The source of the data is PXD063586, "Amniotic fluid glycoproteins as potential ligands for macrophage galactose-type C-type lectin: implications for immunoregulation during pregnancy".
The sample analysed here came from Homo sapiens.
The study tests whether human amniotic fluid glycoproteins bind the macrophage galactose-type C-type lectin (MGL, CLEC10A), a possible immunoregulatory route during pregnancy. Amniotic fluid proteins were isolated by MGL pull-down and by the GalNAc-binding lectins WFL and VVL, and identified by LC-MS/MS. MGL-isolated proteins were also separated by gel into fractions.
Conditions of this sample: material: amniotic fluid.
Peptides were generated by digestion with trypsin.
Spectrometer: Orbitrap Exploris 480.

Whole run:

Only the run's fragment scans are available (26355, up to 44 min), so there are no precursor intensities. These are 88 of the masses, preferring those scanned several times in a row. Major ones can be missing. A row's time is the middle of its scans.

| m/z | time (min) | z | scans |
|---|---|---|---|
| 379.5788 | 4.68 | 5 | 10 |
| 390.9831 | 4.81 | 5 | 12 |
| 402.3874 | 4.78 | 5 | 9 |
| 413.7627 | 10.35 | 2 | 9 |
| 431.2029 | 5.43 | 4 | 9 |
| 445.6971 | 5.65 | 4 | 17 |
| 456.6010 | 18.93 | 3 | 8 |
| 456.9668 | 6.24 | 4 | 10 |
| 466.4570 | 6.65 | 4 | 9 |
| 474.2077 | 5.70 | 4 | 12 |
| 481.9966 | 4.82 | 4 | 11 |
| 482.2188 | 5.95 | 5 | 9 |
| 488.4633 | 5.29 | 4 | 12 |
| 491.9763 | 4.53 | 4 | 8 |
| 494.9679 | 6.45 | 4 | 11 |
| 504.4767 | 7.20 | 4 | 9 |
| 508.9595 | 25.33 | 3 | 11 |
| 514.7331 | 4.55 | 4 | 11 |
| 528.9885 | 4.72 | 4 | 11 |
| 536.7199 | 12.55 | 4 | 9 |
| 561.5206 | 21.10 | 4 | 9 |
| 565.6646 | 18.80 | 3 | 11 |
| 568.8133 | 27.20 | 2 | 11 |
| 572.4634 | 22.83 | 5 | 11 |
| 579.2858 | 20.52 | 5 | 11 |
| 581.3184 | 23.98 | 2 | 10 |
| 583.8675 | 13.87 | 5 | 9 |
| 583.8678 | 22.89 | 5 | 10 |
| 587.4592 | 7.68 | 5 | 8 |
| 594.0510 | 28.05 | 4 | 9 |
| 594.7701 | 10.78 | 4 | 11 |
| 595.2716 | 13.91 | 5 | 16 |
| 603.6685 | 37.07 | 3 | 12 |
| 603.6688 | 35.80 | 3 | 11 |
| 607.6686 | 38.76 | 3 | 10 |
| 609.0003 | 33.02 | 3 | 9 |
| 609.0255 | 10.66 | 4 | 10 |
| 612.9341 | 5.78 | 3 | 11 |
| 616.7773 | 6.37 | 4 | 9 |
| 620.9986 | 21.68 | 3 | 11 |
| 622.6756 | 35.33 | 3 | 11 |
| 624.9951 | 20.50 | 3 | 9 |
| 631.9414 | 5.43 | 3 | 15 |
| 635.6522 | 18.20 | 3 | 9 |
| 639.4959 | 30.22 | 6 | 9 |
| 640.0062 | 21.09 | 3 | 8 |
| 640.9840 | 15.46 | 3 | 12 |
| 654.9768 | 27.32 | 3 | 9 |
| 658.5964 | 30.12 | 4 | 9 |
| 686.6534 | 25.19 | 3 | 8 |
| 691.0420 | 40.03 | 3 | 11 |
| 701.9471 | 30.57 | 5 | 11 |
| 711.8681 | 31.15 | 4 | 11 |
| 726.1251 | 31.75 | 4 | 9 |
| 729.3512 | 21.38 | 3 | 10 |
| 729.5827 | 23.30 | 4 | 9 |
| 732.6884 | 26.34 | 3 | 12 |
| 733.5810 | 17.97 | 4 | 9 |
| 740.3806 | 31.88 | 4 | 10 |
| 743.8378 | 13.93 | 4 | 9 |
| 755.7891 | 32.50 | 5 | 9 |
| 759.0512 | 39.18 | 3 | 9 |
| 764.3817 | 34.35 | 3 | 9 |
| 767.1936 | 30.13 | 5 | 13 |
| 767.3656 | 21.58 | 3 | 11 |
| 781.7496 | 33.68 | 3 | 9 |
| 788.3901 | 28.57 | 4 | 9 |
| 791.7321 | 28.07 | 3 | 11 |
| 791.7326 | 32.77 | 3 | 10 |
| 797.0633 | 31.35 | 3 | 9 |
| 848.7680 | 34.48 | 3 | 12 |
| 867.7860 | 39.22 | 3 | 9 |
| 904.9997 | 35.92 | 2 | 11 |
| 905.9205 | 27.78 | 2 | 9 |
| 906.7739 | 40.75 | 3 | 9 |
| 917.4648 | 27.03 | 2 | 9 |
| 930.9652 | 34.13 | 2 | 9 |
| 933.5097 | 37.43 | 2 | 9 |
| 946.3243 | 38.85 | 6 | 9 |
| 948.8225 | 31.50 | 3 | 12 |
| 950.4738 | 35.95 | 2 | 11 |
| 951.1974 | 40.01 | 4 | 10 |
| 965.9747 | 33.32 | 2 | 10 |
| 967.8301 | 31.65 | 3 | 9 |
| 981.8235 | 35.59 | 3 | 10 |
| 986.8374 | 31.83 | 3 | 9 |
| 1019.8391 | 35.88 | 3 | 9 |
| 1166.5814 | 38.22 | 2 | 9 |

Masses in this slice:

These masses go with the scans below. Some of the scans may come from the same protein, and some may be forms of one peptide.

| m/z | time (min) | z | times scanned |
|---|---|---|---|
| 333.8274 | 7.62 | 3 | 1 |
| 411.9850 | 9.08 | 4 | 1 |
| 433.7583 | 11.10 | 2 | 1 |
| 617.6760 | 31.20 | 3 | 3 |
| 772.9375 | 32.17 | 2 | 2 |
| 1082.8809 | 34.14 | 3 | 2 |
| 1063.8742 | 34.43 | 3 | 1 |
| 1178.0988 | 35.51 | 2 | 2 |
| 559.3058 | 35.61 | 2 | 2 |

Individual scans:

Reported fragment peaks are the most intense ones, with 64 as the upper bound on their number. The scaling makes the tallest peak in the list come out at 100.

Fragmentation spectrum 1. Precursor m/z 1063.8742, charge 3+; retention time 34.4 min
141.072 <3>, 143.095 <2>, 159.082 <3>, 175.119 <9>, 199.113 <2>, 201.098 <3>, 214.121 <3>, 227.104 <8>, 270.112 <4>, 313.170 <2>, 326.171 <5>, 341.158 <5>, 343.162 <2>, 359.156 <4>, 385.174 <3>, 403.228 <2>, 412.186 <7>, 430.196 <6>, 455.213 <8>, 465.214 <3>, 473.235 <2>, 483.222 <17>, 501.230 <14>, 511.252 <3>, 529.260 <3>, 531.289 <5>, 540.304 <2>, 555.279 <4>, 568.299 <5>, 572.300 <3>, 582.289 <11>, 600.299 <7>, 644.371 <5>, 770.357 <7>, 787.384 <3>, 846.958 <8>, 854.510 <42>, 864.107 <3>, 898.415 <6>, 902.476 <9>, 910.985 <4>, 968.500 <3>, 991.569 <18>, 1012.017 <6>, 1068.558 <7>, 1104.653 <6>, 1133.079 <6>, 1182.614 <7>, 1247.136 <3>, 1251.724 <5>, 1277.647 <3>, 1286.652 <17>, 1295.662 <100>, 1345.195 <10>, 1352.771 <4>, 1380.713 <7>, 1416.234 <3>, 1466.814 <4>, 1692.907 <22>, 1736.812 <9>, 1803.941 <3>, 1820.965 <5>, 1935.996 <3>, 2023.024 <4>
Best candidate: GTEAAAVPEVELSDQPENTFLHPIIQIDR
Est. probability: 0.99
Matched peaks:
* 1295.662 = y(22)^2
* 854.510 = y(7)
* 1692.907 = y(14)
* 991.569 = y(8)
* 483.222 = b(6)-H2O
* 1286.652 = y(22)-H2O^2
* 501.230 = b(6)
* 582.289 = b(7)-H2O
* 1345.195 = y(23)^2
* 902.476 = y(15)-NH3^2
* 175.119 = y(1)
* 846.958 = y(14)^2
* 455.213 = int PEVE
* 227.104 = int PE
* 1068.558 = y(18)^2
* 600.299 = b(7)
* 1182.614 = y(20)^2
* 1380.713 = y(24)^2
* 412.186 = b(5)-H2O
* 1133.079 = y(19)^2
* 1012.017 = y(17)^2
* 1104.653 = y(9)
* 430.196 = b(5)
* 1820.965 = y(15)
* 326.171 = int VPE
* 531.289 = y(4)
* 1251.724 = y(10)
* 568.299 = int PEVEL
* 644.371 = y(5)
* 359.156 = b(4)
* 910.985 = y(15)^2
* 270.112 = b(3)-H2O
* 1466.814 = y(12)
* 2023.024 = y(17)
* 1352.771 = y(11)
* 1416.234 = y(25)^2
* 572.300 = a(7)
* 214.121 = int AAA
* 1247.136 = y(21)^2
* 968.500 = y(16)^2
* 1935.996 = y(16)
* 1803.941 = y(15)-NH3
* 473.235 = a(6)
* 343.162 = int EAAA
* 403.228 = y(3)

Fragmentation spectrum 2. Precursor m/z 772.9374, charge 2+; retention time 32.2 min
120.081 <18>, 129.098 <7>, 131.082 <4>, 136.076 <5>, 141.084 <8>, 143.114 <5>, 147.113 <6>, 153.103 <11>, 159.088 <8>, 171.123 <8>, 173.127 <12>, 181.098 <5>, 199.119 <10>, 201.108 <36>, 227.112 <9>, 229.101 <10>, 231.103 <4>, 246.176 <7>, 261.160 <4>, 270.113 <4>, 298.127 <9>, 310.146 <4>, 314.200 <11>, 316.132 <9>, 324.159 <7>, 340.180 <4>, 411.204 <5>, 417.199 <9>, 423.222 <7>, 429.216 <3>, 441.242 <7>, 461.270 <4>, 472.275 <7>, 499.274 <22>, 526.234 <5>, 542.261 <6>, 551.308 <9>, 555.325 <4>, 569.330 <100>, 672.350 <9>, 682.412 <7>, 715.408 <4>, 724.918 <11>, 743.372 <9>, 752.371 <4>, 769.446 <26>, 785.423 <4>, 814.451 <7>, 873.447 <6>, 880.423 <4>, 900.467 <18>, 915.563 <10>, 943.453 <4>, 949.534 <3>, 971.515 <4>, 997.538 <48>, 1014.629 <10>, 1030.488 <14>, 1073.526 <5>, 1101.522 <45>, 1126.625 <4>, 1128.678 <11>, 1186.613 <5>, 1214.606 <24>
Best candidate: SILFLGK[+57.0215]VVNPTEA
Est. probability: 0.40
Matched peaks:
* 120.081 = imm(F)
* 173.127 = a(2)
* 1128.678 = b(10)
* 915.563 = b(8)
* 1014.629 = b(9)
* 417.199 = y(4)
* 971.515 = y(9)
* 461.270 = b(4)

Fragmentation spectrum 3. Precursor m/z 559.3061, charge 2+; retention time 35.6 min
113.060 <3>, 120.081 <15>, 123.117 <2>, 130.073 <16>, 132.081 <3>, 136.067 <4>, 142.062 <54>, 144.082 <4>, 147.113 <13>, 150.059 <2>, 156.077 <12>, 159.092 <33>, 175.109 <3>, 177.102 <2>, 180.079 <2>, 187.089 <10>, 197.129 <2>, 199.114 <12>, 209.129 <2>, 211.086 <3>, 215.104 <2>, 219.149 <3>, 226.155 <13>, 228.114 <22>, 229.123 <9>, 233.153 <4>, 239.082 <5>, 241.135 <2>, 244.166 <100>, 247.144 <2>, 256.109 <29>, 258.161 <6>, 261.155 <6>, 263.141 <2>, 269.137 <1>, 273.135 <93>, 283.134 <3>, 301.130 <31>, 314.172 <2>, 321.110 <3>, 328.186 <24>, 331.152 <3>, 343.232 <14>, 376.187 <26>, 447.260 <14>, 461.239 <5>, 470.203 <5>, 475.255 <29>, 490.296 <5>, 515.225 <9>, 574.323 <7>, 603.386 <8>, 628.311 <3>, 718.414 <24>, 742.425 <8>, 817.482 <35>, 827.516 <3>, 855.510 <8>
Best candidate: [+57.0215]-GWVDLFVPK
Est. probability: 0.75
Matched peaks:
* 244.166 = y(2)
* 273.135 = a(2)
* 817.482 = y(7)
* 159.092 = imm(W)
* 301.130 = b(2)
* 475.255 = int VDLF
* 376.187 = int DLF
* 718.414 = y(6)
* 328.186 = int VDL
* 120.081 = imm(F)
* 343.232 = y(3)
* 226.155 = y(2)-H2O
* 147.113 = y(1)
* 515.225 = b(4)
* 603.386 = y(5)
* 628.311 = b(5)
* 219.149 = int FV-CO
* 247.144 = int FV
* 197.129 = int VP
* 215.104 = int VD

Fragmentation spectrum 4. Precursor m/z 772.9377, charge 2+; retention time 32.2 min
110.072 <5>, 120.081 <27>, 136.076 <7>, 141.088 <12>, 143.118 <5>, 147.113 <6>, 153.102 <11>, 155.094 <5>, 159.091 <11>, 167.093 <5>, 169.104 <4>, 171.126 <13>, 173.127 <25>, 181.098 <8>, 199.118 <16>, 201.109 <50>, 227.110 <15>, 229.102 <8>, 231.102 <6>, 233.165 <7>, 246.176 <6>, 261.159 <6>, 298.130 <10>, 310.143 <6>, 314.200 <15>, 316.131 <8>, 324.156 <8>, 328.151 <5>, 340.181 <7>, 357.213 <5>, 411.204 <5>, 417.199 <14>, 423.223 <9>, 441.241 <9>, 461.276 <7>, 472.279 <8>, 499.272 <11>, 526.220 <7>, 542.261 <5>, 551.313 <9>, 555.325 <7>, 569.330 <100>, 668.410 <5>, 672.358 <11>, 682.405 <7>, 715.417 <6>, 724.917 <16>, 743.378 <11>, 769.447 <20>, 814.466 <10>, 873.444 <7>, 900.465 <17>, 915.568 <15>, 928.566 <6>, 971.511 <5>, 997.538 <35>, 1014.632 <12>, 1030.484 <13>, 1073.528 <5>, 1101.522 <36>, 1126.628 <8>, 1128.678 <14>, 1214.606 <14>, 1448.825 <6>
Best candidate: SILFLGK[+57.0215]VVNPTEA
Est. probability: 0.40
Matched peaks:
* 120.081 = imm(F)
* 173.127 = a(2)
* 915.568 = b(8)
* 417.199 = y(4)
* 1128.678 = b(10)
* 1014.632 = b(9)
* 461.276 = b(4)
* 971.511 = y(9)

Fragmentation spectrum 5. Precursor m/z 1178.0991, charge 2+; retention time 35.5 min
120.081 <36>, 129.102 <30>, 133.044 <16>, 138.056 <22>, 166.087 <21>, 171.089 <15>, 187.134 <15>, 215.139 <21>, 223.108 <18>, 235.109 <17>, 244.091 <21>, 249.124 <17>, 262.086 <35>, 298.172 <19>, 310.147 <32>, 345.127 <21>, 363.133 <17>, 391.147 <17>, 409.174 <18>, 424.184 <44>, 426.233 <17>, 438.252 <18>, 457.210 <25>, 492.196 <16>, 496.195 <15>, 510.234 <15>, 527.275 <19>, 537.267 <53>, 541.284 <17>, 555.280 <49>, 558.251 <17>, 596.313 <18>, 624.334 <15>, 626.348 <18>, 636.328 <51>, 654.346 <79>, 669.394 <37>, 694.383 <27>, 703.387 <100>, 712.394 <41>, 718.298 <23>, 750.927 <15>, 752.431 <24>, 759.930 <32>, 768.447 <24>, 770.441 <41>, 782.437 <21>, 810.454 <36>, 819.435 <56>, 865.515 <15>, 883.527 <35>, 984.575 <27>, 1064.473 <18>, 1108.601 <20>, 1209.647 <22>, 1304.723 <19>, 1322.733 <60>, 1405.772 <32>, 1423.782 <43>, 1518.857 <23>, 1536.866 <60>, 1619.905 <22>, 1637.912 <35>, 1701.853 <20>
Best candidate: ESGPALVKPTQTLTLTC[+57.0215]TFSGF
Est. probability: 0.99
Matched peaks:
* 703.387 = b(14)-H2O^2
* 654.346 = b(7)
* 1322.733 = b(13)
* 1536.866 = b(15)
* 537.267 = b(6)-H2O
* 555.280 = b(6)
* 424.184 = b(5)-H2O
* 1423.782 = b(14)
* 712.394 = b(14)^2
* 120.081 = imm(F)
* 810.454 = b(16)-H2O^2
* 262.086 = int TC[+57.0215]
* 1637.912 = b(16)
* 759.930 = b(15)-H2O^2
* 1405.772 = b(14)-H2O
* 457.210 = y(4)
* 1518.857 = b(15)-H2O
* 1619.905 = b(16)-H2O
* 1209.647 = b(12)
* 782.437 = b(8)
* 215.139 = int TL
* 166.087 = y(1)
* 1108.601 = b(11)
* 1701.853 = y(15)
* 1304.723 = b(13)-H2O
* 223.108 = y(2)
* 626.348 = a(7)
* 363.133 = int TC[+57.0215]T
* 235.109 = int FS
* 558.251 = y(5)
* 249.124 = int TF
* 133.044 = imm(C(cam))

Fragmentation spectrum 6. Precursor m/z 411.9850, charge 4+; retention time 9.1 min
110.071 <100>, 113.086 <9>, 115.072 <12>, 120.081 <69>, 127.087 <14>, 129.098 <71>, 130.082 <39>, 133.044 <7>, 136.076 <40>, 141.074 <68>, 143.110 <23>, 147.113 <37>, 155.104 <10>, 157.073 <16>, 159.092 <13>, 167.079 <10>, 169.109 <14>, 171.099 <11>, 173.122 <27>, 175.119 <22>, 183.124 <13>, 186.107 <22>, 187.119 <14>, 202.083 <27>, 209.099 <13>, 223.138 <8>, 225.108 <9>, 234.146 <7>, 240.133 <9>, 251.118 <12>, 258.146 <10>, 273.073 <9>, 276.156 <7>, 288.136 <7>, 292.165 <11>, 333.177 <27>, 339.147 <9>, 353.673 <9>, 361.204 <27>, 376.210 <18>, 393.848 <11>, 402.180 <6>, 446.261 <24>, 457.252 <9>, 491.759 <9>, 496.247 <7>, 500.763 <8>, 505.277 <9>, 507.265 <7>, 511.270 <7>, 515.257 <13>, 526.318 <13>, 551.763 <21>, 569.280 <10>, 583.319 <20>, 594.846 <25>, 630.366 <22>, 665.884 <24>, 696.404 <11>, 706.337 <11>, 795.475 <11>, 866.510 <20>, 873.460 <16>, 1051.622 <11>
Best candidate: LSNAAHK[+57.0215]AVLHIGEK
Est. probability: 0.85
Matched peaks:
* 110.071 = imm(H)
* 147.113 = y(1)
* 333.177 = y(3)
* 594.846 = y(10)^2
* 446.261 = y(4)
* 665.884 = y(12)^2
* 630.366 = y(11)^2
* 866.510 = y(8)
* 583.319 = y(5)
* 526.318 = y(9)^2
* 696.404 = y(6)
* 292.165 = y(5)^2
* 795.475 = y(7)
* 1051.622 = y(9)
* 258.146 = y(2)-H2O
* 276.156 = y(2)

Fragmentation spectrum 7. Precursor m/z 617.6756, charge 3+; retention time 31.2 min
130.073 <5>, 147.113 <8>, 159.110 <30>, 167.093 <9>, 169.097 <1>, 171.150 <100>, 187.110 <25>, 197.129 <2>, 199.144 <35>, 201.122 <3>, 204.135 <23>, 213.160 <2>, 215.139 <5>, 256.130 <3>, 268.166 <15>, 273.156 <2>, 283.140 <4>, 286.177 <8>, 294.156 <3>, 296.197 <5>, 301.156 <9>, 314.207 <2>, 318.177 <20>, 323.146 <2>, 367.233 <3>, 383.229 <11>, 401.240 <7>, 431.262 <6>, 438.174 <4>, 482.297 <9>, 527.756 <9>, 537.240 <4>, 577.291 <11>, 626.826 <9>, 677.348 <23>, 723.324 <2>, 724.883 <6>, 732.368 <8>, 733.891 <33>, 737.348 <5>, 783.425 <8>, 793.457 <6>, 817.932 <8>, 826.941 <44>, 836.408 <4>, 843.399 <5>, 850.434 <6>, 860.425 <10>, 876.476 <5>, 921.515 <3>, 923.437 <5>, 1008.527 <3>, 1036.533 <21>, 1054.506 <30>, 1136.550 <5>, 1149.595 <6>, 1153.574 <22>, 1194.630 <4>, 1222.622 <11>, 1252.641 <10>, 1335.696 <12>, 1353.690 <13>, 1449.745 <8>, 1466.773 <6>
Best candidate: unidentified

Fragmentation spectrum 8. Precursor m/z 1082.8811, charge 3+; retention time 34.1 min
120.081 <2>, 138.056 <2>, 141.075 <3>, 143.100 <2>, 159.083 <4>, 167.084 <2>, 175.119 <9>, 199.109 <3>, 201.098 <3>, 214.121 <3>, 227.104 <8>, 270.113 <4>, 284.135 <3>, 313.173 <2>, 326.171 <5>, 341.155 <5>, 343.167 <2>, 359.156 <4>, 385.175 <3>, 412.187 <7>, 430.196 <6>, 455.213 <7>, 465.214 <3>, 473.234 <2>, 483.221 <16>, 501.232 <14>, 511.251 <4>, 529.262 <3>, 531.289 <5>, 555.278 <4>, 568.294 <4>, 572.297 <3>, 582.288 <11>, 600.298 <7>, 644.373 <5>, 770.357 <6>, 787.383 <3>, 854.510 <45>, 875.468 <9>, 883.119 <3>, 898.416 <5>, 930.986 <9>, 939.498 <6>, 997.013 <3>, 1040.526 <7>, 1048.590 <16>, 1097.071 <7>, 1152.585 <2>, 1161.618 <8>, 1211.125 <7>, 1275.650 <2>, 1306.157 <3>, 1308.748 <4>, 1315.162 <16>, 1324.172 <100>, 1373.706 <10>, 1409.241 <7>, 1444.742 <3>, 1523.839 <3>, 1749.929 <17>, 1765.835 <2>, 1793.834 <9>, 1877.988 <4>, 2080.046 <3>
Relative to scan 1, this peptide measures about 57.02 Da heavier. The peaks in common include that scan's b(4), b(5), b(6), b(7), y(1), y(4), y(5) and y(7). Moved by the same mass, divided by the ion's charge: scan 1's y(8) to 1048.590, y(10) to 1308.748, y(12) to 1523.839, y(14) to 1749.929, y(14)^2 to 875.468.
Best candidate: GTEAAAVPEVELSDQPENTFLH[+57.0215]PIIQIDR
Est. probability: 0.90
Matched peaks:
* 1324.172 = y(22)^2
* 854.510 = y(7)
* 1749.929 = y(14)
* 483.221 = b(6)-H2O
* 1048.590 = y(8)
* 1315.162 = y(22)-H2O^2
* 501.232 = b(6)
* 582.288 = b(7)-H2O
* 1373.706 = y(23)^2
* 930.986 = y(15)-NH3^2
* 175.119 = y(1)
* 875.468 = y(14)^2
* 227.104 = int PE
* 1211.125 = y(20)^2
* 455.213 = int PEVE
* 1097.071 = y(18)^2
* 1040.526 = y(17)^2
* 600.298 = b(7)
* 412.187 = b(5)-H2O
* 430.196 = b(5)
* 939.498 = y(15)^2
* 531.289 = y(4)
* 326.171 = int VPE
* 644.373 = y(5)
* 1308.748 = y(10)
* 568.294 = int PEVEL
* 1877.988 = y(15)
* 359.156 = b(4)
* 1523.839 = y(12)
* 997.013 = y(16)^2
* 1444.742 = y(25)^2
* 199.109 = int PE-CO
* 2080.046 = y(17)
* 214.121 = int AAA
* 1275.650 = y(21)^2
* 120.081 = imm(F)
* 473.234 = a(6)
* 1152.585 = y(19)-H2O^2

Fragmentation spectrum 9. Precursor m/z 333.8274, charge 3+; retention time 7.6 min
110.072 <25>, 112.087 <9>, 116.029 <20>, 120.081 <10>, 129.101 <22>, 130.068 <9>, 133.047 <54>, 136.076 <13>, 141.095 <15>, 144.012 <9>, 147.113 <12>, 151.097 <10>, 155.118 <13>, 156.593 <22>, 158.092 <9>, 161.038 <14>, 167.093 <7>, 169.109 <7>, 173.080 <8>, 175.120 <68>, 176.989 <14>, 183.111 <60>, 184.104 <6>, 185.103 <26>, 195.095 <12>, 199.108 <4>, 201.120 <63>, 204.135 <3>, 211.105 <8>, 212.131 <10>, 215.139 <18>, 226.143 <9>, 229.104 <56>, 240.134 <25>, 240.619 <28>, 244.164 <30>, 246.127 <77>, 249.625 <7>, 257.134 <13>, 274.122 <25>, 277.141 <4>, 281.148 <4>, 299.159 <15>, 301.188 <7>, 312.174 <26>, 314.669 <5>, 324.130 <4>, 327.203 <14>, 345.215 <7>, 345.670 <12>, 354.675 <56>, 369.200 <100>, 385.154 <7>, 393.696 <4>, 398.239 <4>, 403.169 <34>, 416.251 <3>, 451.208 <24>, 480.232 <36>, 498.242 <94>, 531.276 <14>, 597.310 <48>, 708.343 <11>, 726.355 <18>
Best candidate: C[+57.0215]LEVEGHR
Est. probability: 0.99
Matched peaks:
* 369.200 = y(3)
* 498.242 = y(4)
* 246.127 = a(2)
* 175.120 = y(1)
* 354.675 = y(6)-H2O^2
* 597.310 = y(5)
* 480.232 = y(4)-H2O
* 403.169 = b(3)
* 240.619 = y(4)-H2O^2
* 312.174 = y(2)
* 185.103 = y(3)^2
* 274.122 = b(2)
* 110.072 = imm(H)
* 156.593 = y(2)^2
* 726.355 = y(6)
* 299.159 = y(5)^2
* 708.343 = y(6)-H2O
* 112.087 = imm(R-NH3)
* 158.092 = y(1)-NH3
* 385.154 = b(3)-H2O
* 249.625 = y(4)^2
* 324.130 = int EGH

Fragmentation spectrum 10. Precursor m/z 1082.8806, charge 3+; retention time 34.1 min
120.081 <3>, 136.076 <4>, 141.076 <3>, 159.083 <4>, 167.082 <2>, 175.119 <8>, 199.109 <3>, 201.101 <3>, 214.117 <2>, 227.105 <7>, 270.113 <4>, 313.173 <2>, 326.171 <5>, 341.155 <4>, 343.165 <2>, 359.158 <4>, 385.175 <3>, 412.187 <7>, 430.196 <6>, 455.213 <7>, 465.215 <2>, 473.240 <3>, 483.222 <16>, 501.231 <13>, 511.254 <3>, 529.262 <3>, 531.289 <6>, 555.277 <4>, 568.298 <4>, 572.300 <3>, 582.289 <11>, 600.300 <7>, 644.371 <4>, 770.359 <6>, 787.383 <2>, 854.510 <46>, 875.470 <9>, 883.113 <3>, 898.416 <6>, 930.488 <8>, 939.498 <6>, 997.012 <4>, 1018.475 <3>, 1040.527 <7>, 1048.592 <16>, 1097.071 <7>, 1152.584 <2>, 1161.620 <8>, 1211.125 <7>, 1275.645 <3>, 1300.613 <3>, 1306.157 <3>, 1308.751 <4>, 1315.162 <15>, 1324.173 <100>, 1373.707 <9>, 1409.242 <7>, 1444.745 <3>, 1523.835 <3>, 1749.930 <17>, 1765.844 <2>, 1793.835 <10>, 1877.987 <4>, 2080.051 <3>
The same precursor as scan 8 and at about the same time. Recurring here: scan 8's y(17), y(17)^2, y(18)^2, y(20)^2, y(21)^2, y(22)^2, y(23)^2 and y(25)^2.
Best candidate: GTEAAAVPEVELSDQPENTFLH[+57.0215]PIIQIDR
Est. probability: 0.90
Matched peaks:
* 1324.173 = y(22)^2
* 854.510 = y(7)
* 1749.930 = y(14)
* 483.222 = b(6)-H2O
* 1048.592 = y(8)
* 1315.162 = y(22)-H2O^2
* 501.231 = b(6)
* 582.289 = b(7)-H2O
* 875.470 = y(14)^2
* 1373.707 = y(23)^2
* 175.119 = y(1)
* 930.488 = y(15)-H2O^2
* 227.105 = int PE
* 1040.527 = y(17)^2
* 600.300 = b(7)
* 1097.071 = y(18)^2
* 1211.125 = y(20)^2
* 455.213 = int PEVE
* 412.187 = b(5)-H2O
* 939.498 = y(15)^2
* 430.196 = b(5)
* 531.289 = y(4)
* 326.171 = int VPE
* 644.371 = y(5)
* 359.158 = b(4)
* 1308.751 = y(10)
* 568.298 = int PEVEL
* 1877.987 = y(15)
* 997.012 = y(16)^2
* 1523.835 = y(12)
* 1444.745 = y(25)^2
* 1275.645 = y(21)^2
* 2080.051 = y(17)
* 199.109 = int PE-CO
* 473.240 = a(6)
* 120.081 = imm(F)
* 214.117 = int AAA
* 1152.584 = y(19)-H2O^2

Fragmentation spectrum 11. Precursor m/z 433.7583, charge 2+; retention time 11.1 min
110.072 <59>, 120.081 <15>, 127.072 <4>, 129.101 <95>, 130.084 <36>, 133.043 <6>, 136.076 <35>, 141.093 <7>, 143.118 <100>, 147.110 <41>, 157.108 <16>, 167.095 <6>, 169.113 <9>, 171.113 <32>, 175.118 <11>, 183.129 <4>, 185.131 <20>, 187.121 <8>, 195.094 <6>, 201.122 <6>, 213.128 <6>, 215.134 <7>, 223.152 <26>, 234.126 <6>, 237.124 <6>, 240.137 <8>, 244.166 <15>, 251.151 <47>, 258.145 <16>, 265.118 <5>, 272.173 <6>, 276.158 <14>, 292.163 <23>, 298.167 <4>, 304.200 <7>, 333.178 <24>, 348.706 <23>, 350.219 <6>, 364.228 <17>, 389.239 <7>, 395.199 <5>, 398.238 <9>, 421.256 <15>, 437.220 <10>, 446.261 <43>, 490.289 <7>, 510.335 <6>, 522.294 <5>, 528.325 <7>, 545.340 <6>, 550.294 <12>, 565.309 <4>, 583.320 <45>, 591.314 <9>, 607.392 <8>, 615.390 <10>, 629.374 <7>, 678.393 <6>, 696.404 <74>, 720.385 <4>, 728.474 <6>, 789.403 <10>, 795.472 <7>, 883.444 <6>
Against scan 6, the neutral mass is about 778.41 Da lighter. The peaks in common include scan 6's y(2), y(3), y(4), y(5), y(5)^2, y(6) and y(7).
Best candidate: AVLHIGEK
Est. probability: 0.99
Matched peaks:
* 143.118 = a(2)
* 129.101 = y(1)-H2O
* 696.404 = y(6)
* 110.072 = imm(H)
* 251.151 = int LH
* 583.320 = y(5)
* 446.261 = y(4)
* 171.113 = b(2)
* 333.178 = y(3)
* 292.163 = y(5)^2
* 348.706 = y(6)^2
* 258.145 = y(2)-H2O
* 421.256 = b(4)
* 276.158 = y(2)
* 398.238 = y(7)^2
* 795.472 = y(7)
* 389.239 = y(7)-H2O^2
* 350.219 = int VLH
* 678.393 = y(6)-H2O
* 565.309 = y(5)-H2O

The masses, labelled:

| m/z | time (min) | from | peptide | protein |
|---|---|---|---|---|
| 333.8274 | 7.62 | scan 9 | C[+57.0215]LEVEGHR | F12 |
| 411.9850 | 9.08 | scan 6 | LSNAAHK[+57.0215]AVLHIGEK | SERPINA7 |
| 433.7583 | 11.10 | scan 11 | AVLHIGEK | SERPINA7 |
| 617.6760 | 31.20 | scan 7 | unknown | - |
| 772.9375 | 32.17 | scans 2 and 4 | SILFLGK[+57.0215]VVNPTEA (only a guess) | SERPINA7, if the peptide is right |
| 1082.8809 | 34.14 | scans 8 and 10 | GTEAAAVPEVELSDQPENTFLH[+57.0215]PIIQIDR | SERPINA7 |
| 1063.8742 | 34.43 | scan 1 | GTEAAAVPEVELSDQPENTFLHPIIQIDR | SERPINA7 |
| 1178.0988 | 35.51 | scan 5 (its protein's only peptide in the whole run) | ESGPALVKPTQTLTLTC[+57.0215]TFSGF | IGHV2-70D (or a close relative) (rests on one peptide) |
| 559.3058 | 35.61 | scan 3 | [+57.0215]-GWVDLFVPK (uncertain) | SERPINA7, if the peptide is right |

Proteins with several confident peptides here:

- Scans 1, 6, 8, 10 and 11: 3 peptides of Thyroxine-binding globulin (SERPINA7, P05543). These scans cover residues 346-389 of its 415 residues. Scans 2, 3 and 4 may belong here too.